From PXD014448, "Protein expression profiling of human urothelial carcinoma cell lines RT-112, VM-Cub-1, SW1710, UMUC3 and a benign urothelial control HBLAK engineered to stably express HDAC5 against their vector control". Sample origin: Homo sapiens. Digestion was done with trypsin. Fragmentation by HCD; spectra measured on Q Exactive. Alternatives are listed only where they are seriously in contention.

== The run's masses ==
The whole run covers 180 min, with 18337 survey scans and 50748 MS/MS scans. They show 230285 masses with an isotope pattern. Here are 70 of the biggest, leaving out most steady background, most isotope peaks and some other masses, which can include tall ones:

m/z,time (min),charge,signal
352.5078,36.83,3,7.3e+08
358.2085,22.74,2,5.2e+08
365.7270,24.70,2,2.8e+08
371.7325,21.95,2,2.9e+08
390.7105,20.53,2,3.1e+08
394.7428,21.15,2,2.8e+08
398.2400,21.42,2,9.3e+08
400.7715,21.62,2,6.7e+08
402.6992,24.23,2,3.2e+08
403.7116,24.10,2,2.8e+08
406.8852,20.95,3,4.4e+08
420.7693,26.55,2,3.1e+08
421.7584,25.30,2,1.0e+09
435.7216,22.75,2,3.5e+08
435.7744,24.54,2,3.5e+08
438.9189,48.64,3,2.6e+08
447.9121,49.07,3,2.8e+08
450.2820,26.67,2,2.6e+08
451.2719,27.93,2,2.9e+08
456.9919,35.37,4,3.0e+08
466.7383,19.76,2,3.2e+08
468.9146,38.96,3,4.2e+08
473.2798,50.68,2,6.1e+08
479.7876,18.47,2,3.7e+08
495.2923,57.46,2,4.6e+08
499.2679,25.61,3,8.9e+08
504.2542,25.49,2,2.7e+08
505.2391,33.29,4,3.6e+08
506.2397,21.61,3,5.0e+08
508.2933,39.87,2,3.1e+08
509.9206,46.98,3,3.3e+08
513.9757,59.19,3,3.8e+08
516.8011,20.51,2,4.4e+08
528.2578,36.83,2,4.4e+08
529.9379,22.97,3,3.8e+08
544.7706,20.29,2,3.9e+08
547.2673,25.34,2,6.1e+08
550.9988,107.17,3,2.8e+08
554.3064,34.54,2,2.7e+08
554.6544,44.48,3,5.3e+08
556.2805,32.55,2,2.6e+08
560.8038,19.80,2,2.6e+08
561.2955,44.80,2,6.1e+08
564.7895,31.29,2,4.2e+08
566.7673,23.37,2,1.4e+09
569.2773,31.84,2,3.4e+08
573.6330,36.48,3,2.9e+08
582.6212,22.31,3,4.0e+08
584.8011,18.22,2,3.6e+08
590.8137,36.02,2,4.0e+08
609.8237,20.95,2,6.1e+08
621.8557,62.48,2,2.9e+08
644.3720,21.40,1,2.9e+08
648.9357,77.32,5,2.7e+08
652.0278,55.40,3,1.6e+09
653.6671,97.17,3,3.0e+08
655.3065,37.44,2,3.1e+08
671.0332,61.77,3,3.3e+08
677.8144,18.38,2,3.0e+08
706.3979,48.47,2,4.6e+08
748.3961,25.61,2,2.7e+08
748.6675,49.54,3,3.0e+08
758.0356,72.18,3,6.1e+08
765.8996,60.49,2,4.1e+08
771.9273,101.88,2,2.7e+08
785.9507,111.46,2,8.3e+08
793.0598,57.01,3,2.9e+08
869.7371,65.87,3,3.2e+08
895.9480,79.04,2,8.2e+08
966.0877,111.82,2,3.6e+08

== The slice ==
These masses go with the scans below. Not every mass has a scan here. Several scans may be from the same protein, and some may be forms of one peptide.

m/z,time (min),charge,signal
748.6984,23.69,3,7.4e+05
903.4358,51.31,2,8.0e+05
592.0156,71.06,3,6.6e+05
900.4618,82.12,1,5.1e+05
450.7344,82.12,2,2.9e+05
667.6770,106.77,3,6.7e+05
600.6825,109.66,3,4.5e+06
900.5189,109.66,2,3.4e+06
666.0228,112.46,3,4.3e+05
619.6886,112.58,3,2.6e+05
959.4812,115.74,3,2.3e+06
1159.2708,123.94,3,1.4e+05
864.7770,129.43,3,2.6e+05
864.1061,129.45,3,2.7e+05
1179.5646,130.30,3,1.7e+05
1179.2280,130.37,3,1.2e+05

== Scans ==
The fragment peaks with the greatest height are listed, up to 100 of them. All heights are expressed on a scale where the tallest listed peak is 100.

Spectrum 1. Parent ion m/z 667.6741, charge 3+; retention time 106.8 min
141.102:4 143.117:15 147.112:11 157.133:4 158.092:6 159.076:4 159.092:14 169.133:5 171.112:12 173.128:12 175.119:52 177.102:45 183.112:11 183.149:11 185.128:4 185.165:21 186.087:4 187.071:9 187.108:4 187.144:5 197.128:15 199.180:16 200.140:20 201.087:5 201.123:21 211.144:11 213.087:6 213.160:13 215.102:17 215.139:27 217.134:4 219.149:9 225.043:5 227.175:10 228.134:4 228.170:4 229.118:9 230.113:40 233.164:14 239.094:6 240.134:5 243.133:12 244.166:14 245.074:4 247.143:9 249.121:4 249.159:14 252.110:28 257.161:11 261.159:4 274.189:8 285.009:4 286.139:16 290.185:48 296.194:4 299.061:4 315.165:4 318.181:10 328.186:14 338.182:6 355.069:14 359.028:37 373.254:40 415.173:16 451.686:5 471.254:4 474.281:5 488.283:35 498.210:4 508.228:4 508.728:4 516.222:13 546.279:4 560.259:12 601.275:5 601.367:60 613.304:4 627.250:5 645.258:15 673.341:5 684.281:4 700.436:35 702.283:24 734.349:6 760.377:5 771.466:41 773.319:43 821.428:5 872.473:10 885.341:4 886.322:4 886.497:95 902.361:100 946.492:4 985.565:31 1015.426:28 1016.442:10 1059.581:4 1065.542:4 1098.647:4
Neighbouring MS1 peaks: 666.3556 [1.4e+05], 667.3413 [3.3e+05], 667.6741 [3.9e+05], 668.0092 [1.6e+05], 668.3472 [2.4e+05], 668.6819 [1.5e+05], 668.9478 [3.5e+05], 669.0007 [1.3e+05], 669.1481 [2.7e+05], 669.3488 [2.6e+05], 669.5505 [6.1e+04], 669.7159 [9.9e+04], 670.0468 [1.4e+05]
Proposed peptide: unknown

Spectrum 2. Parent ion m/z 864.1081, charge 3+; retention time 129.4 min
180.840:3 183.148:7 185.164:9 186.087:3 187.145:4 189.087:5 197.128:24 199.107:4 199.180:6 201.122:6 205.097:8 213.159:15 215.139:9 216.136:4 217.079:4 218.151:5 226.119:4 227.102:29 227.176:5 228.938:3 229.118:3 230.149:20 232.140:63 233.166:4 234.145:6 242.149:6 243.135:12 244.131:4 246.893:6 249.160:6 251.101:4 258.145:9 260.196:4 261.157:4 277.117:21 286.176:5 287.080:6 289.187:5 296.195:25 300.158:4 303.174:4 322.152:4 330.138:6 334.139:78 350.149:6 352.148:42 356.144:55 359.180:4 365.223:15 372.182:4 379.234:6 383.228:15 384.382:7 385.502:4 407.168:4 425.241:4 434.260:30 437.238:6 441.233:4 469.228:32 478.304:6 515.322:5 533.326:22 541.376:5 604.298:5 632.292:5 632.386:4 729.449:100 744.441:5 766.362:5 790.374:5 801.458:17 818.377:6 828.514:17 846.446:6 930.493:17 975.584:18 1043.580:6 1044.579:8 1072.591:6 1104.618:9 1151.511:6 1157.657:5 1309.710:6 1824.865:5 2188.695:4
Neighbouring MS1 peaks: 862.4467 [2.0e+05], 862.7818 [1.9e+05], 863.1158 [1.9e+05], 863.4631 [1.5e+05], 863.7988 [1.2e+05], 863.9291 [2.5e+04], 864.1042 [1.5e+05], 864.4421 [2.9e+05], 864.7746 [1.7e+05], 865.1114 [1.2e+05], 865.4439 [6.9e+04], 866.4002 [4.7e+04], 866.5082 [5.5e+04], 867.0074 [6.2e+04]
Proposed peptide: TSYIPEEIYWGFEFVPVVSLSK
ID confidence: good
Annotated peaks: [(189.087, "b2"), (216.136, "y2-18"), (234.145, "y2"), (286.176, "int VVS"), (296.195, "int VPV"), (334.139, "b3-18"), (352.148, "b3"), (356.144, "int PEE"), (365.223, "y7^2"), (383.228, "int PVVS"), (407.168, "int YWG"), (434.260, "y4"), (469.228, "int IPEE"), (515.322, "y5-18"), (533.326, "y5"), (632.292, "int PEEIY"), (632.386, "y6"), (729.449, "y7"), (828.514, "y8"), (975.584, "y9"), (1104.618, "y10")]

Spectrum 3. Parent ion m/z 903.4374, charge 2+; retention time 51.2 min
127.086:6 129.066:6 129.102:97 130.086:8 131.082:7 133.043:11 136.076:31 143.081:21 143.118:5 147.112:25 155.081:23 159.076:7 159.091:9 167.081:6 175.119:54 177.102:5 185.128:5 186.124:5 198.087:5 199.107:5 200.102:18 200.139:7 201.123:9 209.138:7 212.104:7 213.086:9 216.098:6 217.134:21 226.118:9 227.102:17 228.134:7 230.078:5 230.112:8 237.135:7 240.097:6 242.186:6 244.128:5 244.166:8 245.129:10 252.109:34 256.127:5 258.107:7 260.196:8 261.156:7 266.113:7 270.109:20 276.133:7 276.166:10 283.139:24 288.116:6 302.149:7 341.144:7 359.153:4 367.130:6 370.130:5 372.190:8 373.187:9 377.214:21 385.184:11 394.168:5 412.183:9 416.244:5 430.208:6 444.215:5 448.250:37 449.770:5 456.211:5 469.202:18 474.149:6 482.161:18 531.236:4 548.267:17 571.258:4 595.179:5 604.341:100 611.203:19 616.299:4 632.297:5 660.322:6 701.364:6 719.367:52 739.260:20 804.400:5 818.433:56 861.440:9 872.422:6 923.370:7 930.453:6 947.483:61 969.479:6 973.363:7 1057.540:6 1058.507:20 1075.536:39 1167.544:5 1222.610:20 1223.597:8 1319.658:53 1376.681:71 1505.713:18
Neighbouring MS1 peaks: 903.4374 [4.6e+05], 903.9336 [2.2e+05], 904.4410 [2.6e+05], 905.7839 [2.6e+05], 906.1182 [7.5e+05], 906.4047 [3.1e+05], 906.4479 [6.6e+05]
Proposed peptide: AAGTEGPFQEVDGVATTR
ID confidence: firm
Annotated peaks: [(127.086, "int GP-28"), (129.066, "int AG"), (131.082, "int GT-28"), (143.081, "b2"), (155.081, "int GP"), (159.076, "int GT"), (175.119, "y1"), (200.102, "b3"), (212.104, "int AGT-18"), (217.134, "int PF-28"), (228.134, "int GVA"), (230.112, "int AGT"), (240.097, "int QE-18"), (245.129, "int PF"), (258.107, "int QE"), (276.133, "int FQ"), (276.166, "y2"), (283.139, "b4-18"), (302.149, "int GPF"), (359.153, "int AGTE"), (373.187, "int PFQ"), (377.214, "y3"), (412.183, "b5-18"), (430.208, "int GPFQ"), (448.250, "y4"), (469.202, "b6-18"), (604.341, "y6"), (701.364, "y7-18"), (719.367, "y7"), (818.433, "y8"), (930.453, "y9-17"), (947.483, "y9"), (1058.507, "y10-17"), (1075.536, "y10"), (1222.610, "y11"), (1319.658, "y12"), (1376.681, "y13"), (1505.713, "y14")]

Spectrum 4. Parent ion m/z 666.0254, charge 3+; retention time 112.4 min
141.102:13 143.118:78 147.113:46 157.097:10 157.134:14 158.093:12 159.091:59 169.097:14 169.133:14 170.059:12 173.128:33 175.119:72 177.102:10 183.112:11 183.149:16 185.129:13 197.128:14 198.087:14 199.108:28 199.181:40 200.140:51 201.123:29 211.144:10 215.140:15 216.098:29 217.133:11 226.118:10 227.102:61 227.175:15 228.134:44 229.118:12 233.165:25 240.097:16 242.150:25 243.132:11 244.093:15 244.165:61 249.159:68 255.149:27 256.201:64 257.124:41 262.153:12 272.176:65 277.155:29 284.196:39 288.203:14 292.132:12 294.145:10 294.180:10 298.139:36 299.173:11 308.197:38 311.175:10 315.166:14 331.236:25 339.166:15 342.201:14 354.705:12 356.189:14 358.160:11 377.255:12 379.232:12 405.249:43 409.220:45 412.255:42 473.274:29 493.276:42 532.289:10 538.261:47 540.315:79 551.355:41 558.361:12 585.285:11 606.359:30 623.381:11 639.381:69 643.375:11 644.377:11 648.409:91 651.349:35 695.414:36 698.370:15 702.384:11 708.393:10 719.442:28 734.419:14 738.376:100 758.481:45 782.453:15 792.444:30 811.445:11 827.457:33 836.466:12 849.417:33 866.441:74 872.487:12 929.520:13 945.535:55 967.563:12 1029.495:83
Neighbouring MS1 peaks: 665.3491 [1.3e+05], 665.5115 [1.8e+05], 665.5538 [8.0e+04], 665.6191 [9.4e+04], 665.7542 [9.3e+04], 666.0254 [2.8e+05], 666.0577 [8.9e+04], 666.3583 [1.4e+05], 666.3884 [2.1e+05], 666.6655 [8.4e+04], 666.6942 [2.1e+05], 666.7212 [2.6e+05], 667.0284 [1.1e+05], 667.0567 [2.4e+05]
Proposed peptide: (cam)-LLQQVSQIYQSIEFSR
ID confidence: fair
Annotated peaks: [(143.118, "a1"), (158.093, "y1-17"), (175.119, "y1"), (256.201, "a2"), (262.153, "y2"), (284.196, "b2"), (315.166, "int QVS"), (409.220, "y3"), (412.255, "b3"), (538.261, "y4"), (540.315, "b4"), (639.381, "b5"), (651.349, "y5"), (708.393, "b6-18"), (738.376, "y6"), (836.466, "b7-18"), (849.417, "y7-17"), (866.441, "y7"), (967.563, "b8"), (1029.495, "y8")]

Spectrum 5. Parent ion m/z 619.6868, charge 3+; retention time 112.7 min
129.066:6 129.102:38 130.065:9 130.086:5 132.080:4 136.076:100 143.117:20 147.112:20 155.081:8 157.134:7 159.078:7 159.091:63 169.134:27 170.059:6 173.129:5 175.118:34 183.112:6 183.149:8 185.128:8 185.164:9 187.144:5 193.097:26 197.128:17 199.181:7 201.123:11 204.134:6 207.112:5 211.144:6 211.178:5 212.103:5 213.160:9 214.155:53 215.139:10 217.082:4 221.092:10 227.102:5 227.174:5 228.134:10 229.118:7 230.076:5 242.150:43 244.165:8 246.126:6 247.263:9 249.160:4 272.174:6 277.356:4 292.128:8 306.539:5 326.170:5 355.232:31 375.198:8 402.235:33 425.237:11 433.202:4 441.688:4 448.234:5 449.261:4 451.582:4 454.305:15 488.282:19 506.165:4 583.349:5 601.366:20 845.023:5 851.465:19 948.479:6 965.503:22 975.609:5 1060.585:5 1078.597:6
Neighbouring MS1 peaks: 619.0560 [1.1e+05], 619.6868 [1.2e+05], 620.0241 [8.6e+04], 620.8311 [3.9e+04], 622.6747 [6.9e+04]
Proposed peptide: (cam)-ALLVEPVINSYLLAER
ID confidence: good
Annotated peaks: [(129.066, "b1"), (136.076, "immonium Y"), (157.134, "int LA-28"), (169.134, "int PV-28"), (175.118, "y1"), (185.128, "int LA"), (185.164, "int LV-28"), (197.128, "int PV"), (199.181, "int LL-28"), (201.123, "int VE-28"), (213.160, "int LV"), (214.155, "a2"), (227.102, "int EP"), (227.174, "int LL"), (228.134, "int IN"), (229.118, "int VE"), (242.150, "b2"), (326.170, "int VEP"), (355.232, "b3"), (375.198, "y3"), (425.237, "int VEPV"), (454.305, "b4"), (488.282, "y4"), (583.349, "b5"), (601.366, "y5"), (851.465, "y7"), (948.479, "y8-17"), (965.503, "y8"), (1060.585, "y9-18"), (1078.597, "y9")]

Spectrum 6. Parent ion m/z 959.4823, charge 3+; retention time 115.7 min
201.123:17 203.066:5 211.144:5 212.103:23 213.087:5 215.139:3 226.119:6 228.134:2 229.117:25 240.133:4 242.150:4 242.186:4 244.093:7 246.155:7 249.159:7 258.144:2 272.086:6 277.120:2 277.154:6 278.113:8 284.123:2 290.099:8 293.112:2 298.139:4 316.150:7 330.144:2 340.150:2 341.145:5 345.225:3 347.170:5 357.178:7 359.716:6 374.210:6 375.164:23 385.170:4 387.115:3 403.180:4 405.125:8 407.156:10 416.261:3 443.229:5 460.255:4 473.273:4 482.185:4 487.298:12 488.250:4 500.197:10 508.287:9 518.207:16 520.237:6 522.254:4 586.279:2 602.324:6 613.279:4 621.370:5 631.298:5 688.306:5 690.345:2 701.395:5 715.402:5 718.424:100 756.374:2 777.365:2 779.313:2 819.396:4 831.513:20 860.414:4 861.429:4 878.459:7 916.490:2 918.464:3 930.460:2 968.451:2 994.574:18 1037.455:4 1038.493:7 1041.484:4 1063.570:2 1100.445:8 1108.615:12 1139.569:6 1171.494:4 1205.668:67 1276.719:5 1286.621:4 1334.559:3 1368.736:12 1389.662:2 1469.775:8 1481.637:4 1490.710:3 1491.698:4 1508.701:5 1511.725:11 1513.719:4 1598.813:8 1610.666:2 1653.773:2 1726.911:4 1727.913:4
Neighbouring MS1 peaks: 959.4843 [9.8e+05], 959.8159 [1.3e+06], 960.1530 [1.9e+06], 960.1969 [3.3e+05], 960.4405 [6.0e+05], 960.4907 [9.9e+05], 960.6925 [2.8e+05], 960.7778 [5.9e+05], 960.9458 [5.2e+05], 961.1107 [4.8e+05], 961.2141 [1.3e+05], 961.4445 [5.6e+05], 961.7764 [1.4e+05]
Proposed peptide: LDSSDIYNELKETYPNYLPLYVAR
ID confidence: firm
Annotated peaks: [(201.123, "a2"), (203.066, "int DS"), (211.144, "int LP"), (212.103, "int PN"), (229.117, "b2"), (240.133, "int KE-18"), (242.186, "int LK"), (244.093, "int NE"), (246.155, "y2"), (249.159, "int IY-28"), (258.144, "int KE"), (272.086, "int DSS-18"), (277.154, "int IY"), (278.113, "int YN"), (290.099, "int DSS"), (298.139, "b3-18"), (316.150, "b3"), (345.225, "y3"), (357.178, "int NEL"), (359.716, "y6^2"), (374.210, "int YLP"), (375.164, "int YPN"), (385.170, "b4-18"), (403.180, "b4"), (405.125, "int DSSD"), (407.156, "int YNE"), (416.261, "y7^2"), (473.273, "int PLYV"), (488.250, "int PNYL"), (500.197, "b5-18"), (508.287, "y4"), (518.207, "b5"), (520.237, "int IYNE"), (522.254, "int KETY"), (613.279, "b6-18"), (621.370, "y5"), (631.298, "b6"), (701.395, "y6-17"), (718.424, "y6"), (831.513, "y7"), (994.574, "y8"), (1037.455, "b9"), (1108.615, "y9"), (1205.668, "y10"), (1368.736, "y11"), (1389.662, "b12-18"), (1469.775, "y12"), (1490.710, "b13-18"), (1491.698, "b13-17"), (1508.701, "b13"), (1598.813, "y13"), (1653.773, "b14-18"), (1726.911, "y14"), (1727.913, "y14+i")]

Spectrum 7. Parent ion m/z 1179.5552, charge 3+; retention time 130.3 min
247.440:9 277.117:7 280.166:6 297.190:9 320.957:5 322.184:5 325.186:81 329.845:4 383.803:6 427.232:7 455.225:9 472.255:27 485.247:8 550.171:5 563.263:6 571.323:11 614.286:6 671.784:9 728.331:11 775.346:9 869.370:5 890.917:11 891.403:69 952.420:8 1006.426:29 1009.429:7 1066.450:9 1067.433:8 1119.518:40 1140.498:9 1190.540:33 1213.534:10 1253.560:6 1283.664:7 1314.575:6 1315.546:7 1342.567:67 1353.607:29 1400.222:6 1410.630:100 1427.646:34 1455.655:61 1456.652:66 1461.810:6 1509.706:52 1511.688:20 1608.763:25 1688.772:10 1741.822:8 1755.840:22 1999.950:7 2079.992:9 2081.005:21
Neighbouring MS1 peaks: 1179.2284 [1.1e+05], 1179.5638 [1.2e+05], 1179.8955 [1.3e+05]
Proposed peptide: SDGFRPDYAGFEIPN(deam)LFVVGYALDYNEYFR selected as M+1
ID confidence: good
Other candidates: SDGFRPDYAGFEIPNLFVVGYALDYNEYFR selected as M+2, speculative
Annotated peaks (best match): [(277.117, "int FE"), (322.184, "y2"), (485.247, "y3"), (563.263, "b5"), (614.286, "y4"), (671.784, "b12^2"), (728.331, "y5"), (775.346, "b7"), (890.917, "b16^2"), (891.403, "y6"), (1006.426, "y7"), (1009.429, "b9"), (1066.450, "b10"), (1119.518, "y8"), (1190.540, "y9"), (1213.534, "b11"), (1314.575, "a12"), (1342.567, "b12"), (1353.607, "y10"), (1410.630, "y11"), (1455.655, "b13"), (1456.652, "b13+i"), (1509.706, "y12"), (1608.763, "y13"), (1755.840, "y14"), (2081.005, "y17")]

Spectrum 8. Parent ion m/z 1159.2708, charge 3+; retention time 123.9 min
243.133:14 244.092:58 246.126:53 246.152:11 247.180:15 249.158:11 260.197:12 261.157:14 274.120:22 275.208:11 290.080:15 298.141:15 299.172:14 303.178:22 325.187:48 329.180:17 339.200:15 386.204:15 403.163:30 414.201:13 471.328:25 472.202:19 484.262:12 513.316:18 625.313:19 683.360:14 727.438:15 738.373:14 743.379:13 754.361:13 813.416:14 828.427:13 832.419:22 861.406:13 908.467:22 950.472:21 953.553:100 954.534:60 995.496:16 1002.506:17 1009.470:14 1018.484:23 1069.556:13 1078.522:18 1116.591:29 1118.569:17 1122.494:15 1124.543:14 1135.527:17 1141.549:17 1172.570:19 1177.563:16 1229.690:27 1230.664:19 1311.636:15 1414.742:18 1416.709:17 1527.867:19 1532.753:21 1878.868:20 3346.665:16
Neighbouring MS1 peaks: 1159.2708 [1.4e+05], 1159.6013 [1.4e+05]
Proposed peptide: ENFQNWLKDGTVLC(cam)ELINALYPEGQAPVKK selected as M+1
ID confidence: fair
Other candidates: ENFQN(deam)WLKDGTVLC(cam)ELINALYPEGQAPVKK, speculative
Annotated peaks (best match): [(244.092, "b2"), (275.208, "y2"), (299.172, "int INA"), (403.163, "int LC(cam)E"), (471.328, "y4"), (727.438, "y7"), (953.553, "y9"), (1116.591, "y10"), (1229.690, "y11"), (1414.742, "y13"), (1527.867, "y14")]

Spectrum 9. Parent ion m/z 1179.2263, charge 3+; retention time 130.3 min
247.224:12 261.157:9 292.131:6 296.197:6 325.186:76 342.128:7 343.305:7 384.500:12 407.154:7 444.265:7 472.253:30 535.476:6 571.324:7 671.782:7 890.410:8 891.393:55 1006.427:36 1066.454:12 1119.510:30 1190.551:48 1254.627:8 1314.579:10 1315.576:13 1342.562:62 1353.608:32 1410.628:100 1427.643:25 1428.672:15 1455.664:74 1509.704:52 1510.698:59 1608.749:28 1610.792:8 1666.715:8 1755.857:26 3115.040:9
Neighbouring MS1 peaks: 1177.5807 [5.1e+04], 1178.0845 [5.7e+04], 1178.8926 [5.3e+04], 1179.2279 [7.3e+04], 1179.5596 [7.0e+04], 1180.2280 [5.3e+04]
Proposed peptide: SDGFRPDYAGFEIPNLFVVGYALDYNEYFR selected as M+1
ID confidence: good
Annotated peaks: [(261.157, "int LF"), (292.131, "int YAG"), (325.186, "int IPN"), (407.154, "b4"), (472.253, "int PNLF"), (571.324, "int PNLFV"), (671.782, "b12^2"), (890.410, "b16^2"), (891.393, "y6"), (1006.427, "y7"), (1066.454, "b10"), (1119.510, "y8"), (1190.551, "y9"), (1254.627, "y21-18^2"), (1314.579, "a12"), (1315.576, "a12+i"), (1342.562, "b12"), (1353.608, "y10"), (1410.628, "y11"), (1455.664, "b13"), (1509.704, "y12"), (1510.698, "y12+i"), (1608.749, "y13"), (1755.857, "y14")]

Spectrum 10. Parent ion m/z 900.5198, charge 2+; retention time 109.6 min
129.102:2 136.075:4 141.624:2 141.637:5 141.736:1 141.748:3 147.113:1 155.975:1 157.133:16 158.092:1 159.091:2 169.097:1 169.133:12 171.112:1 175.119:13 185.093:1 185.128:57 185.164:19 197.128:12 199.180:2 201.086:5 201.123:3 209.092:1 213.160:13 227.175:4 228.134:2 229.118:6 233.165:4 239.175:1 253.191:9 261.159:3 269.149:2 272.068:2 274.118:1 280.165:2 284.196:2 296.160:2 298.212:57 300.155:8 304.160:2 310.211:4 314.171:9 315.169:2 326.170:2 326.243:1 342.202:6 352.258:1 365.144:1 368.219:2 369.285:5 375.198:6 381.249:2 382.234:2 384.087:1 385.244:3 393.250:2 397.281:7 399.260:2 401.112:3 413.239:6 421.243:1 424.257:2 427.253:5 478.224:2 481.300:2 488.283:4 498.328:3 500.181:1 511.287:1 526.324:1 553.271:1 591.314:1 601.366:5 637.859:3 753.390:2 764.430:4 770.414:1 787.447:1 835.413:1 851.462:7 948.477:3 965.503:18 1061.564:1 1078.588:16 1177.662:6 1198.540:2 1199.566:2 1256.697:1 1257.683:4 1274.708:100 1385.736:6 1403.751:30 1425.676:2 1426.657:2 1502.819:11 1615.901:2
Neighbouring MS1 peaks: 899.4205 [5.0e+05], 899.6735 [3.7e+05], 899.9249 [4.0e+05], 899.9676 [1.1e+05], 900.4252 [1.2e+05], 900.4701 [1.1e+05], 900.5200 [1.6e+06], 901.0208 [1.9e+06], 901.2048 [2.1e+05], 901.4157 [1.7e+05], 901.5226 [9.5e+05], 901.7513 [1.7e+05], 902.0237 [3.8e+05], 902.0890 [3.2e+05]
Compared with scan 5, this peptide measures about 57.01 Da lighter. Shared peaks include scan 5's y1, y3, y4, y5, y7, y8 and y9. Shifted by that mass: that scan's b3 to 298.212, b4 to 397.281, b5 to 526.324.
Proposed peptide: ALLVEPVINSYLLAER
ID confidence: firm
Annotated peaks: [(136.075, "immonium Y"), (157.133, "a2"), (158.092, "y1-17"), (169.133, "int PV-28"), (175.119, "y1"), (185.128, "b2"), (185.164, "int LV-28"), (197.128, "int PV"), (199.180, "int LL-28"), (201.086, "int AE"), (201.123, "int VE-28"), (213.160, "int LV"), (227.175, "int LL"), (228.134, "int IN"), (229.118, "int VE"), (296.160, "int LAE-18"), (298.212, "b3"), (304.160, "y2"), (310.211, "int PVI"), (314.171, "int LAE"), (326.170, "int VEP"), (326.243, "int LLV"), (342.202, "int LVE"), (365.144, "int NSY"), (369.285, "a4"), (375.198, "y3"), (397.281, "b4"), (424.257, "int PVIN"), (427.253, "int LLAE"), (488.283, "y4"), (498.328, "a5"), (511.287, "int PVINS"), (526.324, "b5"), (601.366, "y5"), (637.859, "y11^2"), (764.430, "y6"), (851.462, "y7"), (948.477, "y8-17"), (965.503, "y8"), (1061.564, "y9-17"), (1078.588, "y9"), (1177.662, "y10"), (1256.697, "y11-18"), (1257.683, "y11-17"), (1274.708, "y11"), (1385.736, "y12-18"), (1403.751, "y12"), (1502.819, "y13"), (1615.901, "y14")]

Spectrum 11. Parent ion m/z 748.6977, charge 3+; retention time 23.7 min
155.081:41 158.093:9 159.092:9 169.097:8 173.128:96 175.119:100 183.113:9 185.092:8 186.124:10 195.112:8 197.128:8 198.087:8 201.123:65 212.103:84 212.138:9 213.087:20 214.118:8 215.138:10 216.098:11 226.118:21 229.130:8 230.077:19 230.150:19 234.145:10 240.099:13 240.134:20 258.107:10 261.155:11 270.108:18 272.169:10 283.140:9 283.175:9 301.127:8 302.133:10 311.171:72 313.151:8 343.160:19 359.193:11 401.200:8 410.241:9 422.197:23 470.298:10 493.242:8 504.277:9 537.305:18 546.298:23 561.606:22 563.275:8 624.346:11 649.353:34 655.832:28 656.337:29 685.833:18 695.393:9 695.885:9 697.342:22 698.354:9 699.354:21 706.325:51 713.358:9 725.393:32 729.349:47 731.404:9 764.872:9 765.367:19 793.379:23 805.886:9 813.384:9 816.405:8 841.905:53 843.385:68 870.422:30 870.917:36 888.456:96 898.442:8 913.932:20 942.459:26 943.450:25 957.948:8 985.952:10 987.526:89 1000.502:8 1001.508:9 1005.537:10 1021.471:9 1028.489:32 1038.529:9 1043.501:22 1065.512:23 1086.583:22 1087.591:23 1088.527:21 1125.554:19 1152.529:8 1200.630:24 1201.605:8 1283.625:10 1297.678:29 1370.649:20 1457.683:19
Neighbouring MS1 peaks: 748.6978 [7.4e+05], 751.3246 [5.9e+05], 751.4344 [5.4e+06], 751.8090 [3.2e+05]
Proposed peptide: TKEQFGQDGPITVHC(cam)SAGVGR
ID confidence: firm
Annotated peaks: [(158.093, "y1-17"), (175.119, "y1"), (198.087, "int SAG-18"), (212.138, "b2-18"), (214.118, "int GVG"), (216.098, "int SAG"), (230.150, "b2"), (270.108, "int DGP"), (359.193, "b3"), (401.200, "b7-18^2"), (422.197, "y8^2"), (546.298, "y6"), (655.832, "y13^2"), (656.337, "y13^2+i"), (706.325, "y7"), (713.358, "y14^2"), (805.886, "y16^2"), (843.385, "y8"), (870.422, "y17-18^2"), (870.917, "y17-17^2"), (942.459, "y9"), (943.450, "y18^2"), (1043.501, "y10")]

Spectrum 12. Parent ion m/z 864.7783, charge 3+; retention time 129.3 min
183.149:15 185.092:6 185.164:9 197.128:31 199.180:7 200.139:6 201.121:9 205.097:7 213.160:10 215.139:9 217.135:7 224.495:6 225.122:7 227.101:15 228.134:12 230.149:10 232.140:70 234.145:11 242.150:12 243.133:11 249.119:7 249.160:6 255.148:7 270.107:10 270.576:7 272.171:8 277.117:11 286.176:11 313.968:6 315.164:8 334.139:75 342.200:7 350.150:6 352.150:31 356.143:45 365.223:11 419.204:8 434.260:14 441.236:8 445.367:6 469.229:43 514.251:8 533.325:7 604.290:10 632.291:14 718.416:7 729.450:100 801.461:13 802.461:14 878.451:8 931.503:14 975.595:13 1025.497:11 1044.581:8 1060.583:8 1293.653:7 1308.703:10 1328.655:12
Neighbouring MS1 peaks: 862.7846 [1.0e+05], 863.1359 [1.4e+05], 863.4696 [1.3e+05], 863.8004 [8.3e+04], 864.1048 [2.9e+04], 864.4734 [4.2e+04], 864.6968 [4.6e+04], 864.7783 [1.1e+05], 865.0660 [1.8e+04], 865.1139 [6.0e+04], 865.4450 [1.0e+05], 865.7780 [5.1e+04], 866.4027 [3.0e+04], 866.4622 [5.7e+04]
Proposed peptide: TSYIPEEIYWGFEFVPVVSLSK selected as M+2
ID confidence: good
Annotated peaks: [(234.145, "y2"), (286.176, "int VVS"), (334.139, "b3-18"), (352.150, "b3"), (356.143, "int PEE"), (365.223, "y7^2"), (434.260, "y4"), (469.229, "int IPEE"), (533.325, "y5"), (632.291, "int PEEIY"), (729.450, "y7"), (975.595, "y9"), (1308.703, "y12")]

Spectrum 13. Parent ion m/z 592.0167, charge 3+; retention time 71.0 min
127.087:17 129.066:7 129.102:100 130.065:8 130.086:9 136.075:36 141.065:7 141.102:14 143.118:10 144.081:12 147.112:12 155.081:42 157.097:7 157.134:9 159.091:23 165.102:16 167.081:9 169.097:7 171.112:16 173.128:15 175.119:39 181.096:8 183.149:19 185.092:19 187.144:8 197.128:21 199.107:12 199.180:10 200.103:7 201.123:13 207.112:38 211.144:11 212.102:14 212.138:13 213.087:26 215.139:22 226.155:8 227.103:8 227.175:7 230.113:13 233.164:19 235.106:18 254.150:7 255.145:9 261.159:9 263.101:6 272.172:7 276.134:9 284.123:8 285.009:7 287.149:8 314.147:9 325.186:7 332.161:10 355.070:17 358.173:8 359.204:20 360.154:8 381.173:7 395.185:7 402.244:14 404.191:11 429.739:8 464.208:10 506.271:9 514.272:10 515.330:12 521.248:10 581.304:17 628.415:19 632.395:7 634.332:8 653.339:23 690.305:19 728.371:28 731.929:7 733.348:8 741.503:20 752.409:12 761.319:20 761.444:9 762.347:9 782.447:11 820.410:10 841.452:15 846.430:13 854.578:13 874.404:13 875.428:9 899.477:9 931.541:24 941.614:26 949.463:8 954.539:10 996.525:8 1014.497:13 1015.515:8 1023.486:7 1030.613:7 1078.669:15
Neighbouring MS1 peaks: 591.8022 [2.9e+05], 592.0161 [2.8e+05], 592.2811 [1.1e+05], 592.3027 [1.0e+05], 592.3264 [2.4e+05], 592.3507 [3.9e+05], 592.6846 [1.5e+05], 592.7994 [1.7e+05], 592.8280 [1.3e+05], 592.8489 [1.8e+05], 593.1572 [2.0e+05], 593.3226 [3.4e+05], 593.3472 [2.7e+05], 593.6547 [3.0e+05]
Proposed peptide: LPTGAQQHSILLLLNR
ID confidence: firm
Annotated peaks: [(175.119, "y1"), (183.149, "a2"), (211.144, "b2"), (402.244, "y3"), (515.330, "y4"), (628.415, "y5"), (731.929, "y13^2"), (741.503, "y6"), (782.447, "y14^2"), (854.578, "y7"), (941.614, "y8"), (1015.515, "b10-18"), (1078.669, "y9")]
Probably mixed in: GPVGLEGLLTTK (2+), giving y1 147.112, b2 155.081, b3 254.150, y6 632.395, y7 761.444, y9 931.541, y10 1030.613

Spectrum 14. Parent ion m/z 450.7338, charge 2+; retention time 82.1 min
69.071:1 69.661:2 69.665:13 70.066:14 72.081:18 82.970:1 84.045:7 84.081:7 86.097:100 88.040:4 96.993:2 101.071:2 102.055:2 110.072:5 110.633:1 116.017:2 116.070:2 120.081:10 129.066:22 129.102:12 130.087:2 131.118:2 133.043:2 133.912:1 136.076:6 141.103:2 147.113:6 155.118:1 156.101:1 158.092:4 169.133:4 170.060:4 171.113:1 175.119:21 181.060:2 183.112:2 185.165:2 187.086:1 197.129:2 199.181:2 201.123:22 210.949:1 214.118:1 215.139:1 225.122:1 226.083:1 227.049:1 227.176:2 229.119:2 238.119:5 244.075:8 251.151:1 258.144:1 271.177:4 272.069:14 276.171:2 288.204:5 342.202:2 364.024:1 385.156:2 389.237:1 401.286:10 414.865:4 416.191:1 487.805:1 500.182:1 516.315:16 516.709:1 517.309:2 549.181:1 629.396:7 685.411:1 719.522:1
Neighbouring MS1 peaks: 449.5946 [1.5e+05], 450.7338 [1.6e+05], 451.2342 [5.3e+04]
Proposed peptide: (pyro)-QC(cam)LDLLR
ID confidence: firm
Annotated peaks: [(84.045, "a1"), (86.097, "immonium L/I"), (88.040, "immonium D"), (101.071, "immonium Q"), (133.043, "immonium C(cam)"), (158.092, "y1-17"), (175.119, "y1"), (199.181, "int LL-28"), (201.123, "int LD-28"), (227.176, "int LL"), (229.119, "int LD"), (244.075, "a2"), (271.177, "y2-17"), (272.069, "b2"), (288.204, "y2"), (342.202, "int LDL"), (385.156, "b3"), (401.286, "y3"), (500.182, "b4"), (516.315, "y4"), (629.396, "y5")]

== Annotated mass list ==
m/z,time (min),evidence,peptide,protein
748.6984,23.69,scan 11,TKEQFGQDGPITVHC(cam)SAGVGR,PTPRF
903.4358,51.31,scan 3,AAGTEGPFQEVDGVATTR,PTPRF
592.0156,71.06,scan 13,LPTGAQQHSILLLLNR,GTF3C1
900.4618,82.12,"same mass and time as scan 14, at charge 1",(pyro)-QC(cam)LDLLR,EIF3A
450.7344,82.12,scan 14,(pyro)-QC(cam)LDLLR,EIF3A
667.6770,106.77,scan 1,unassigned,-
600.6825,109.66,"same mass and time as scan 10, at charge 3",ALLVEPVINSYLLAER,TGM2
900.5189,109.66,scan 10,ALLVEPVINSYLLAER,TGM2
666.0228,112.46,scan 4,(cam)-LLQQVSQIYQSIEFSR (uncertain),"EIF3A, if the peptide is right"
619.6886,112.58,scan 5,(cam)-ALLVEPVINSYLLAER,TGM2
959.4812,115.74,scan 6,LDSSDIYNELKETYPNYLPLYVAR,TPP2
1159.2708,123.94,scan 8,ENFQNWLKDGTVLC(cam)ELINALYPEGQAPVKK selected as M+1 (uncertain),TAGLN2
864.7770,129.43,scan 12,TSYIPEEIYWGFEFVPVVSLSK selected as M+2,KCNJ15
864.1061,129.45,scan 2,TSYIPEEIYWGFEFVPVVSLSK,KCNJ15
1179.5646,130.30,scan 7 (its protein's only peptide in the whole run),SDGFRPDYAGFEIPN(deam)LFVVGYALDYNEYFR selected as M+1,PRTFDC1 (rests on one peptide)
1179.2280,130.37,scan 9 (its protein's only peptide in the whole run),SDGFRPDYAGFEIPNLFVVGYALDYNEYFR selected as M+1,PRTFDC1 (rests on one peptide)

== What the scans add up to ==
- Scans 3 and 11: 2 peptides of Receptor-type tyrosine-protein phosphatase F (PTPRF, P10586). These scans cover residues 356-373 and 1825-1845 of its 1907 residues.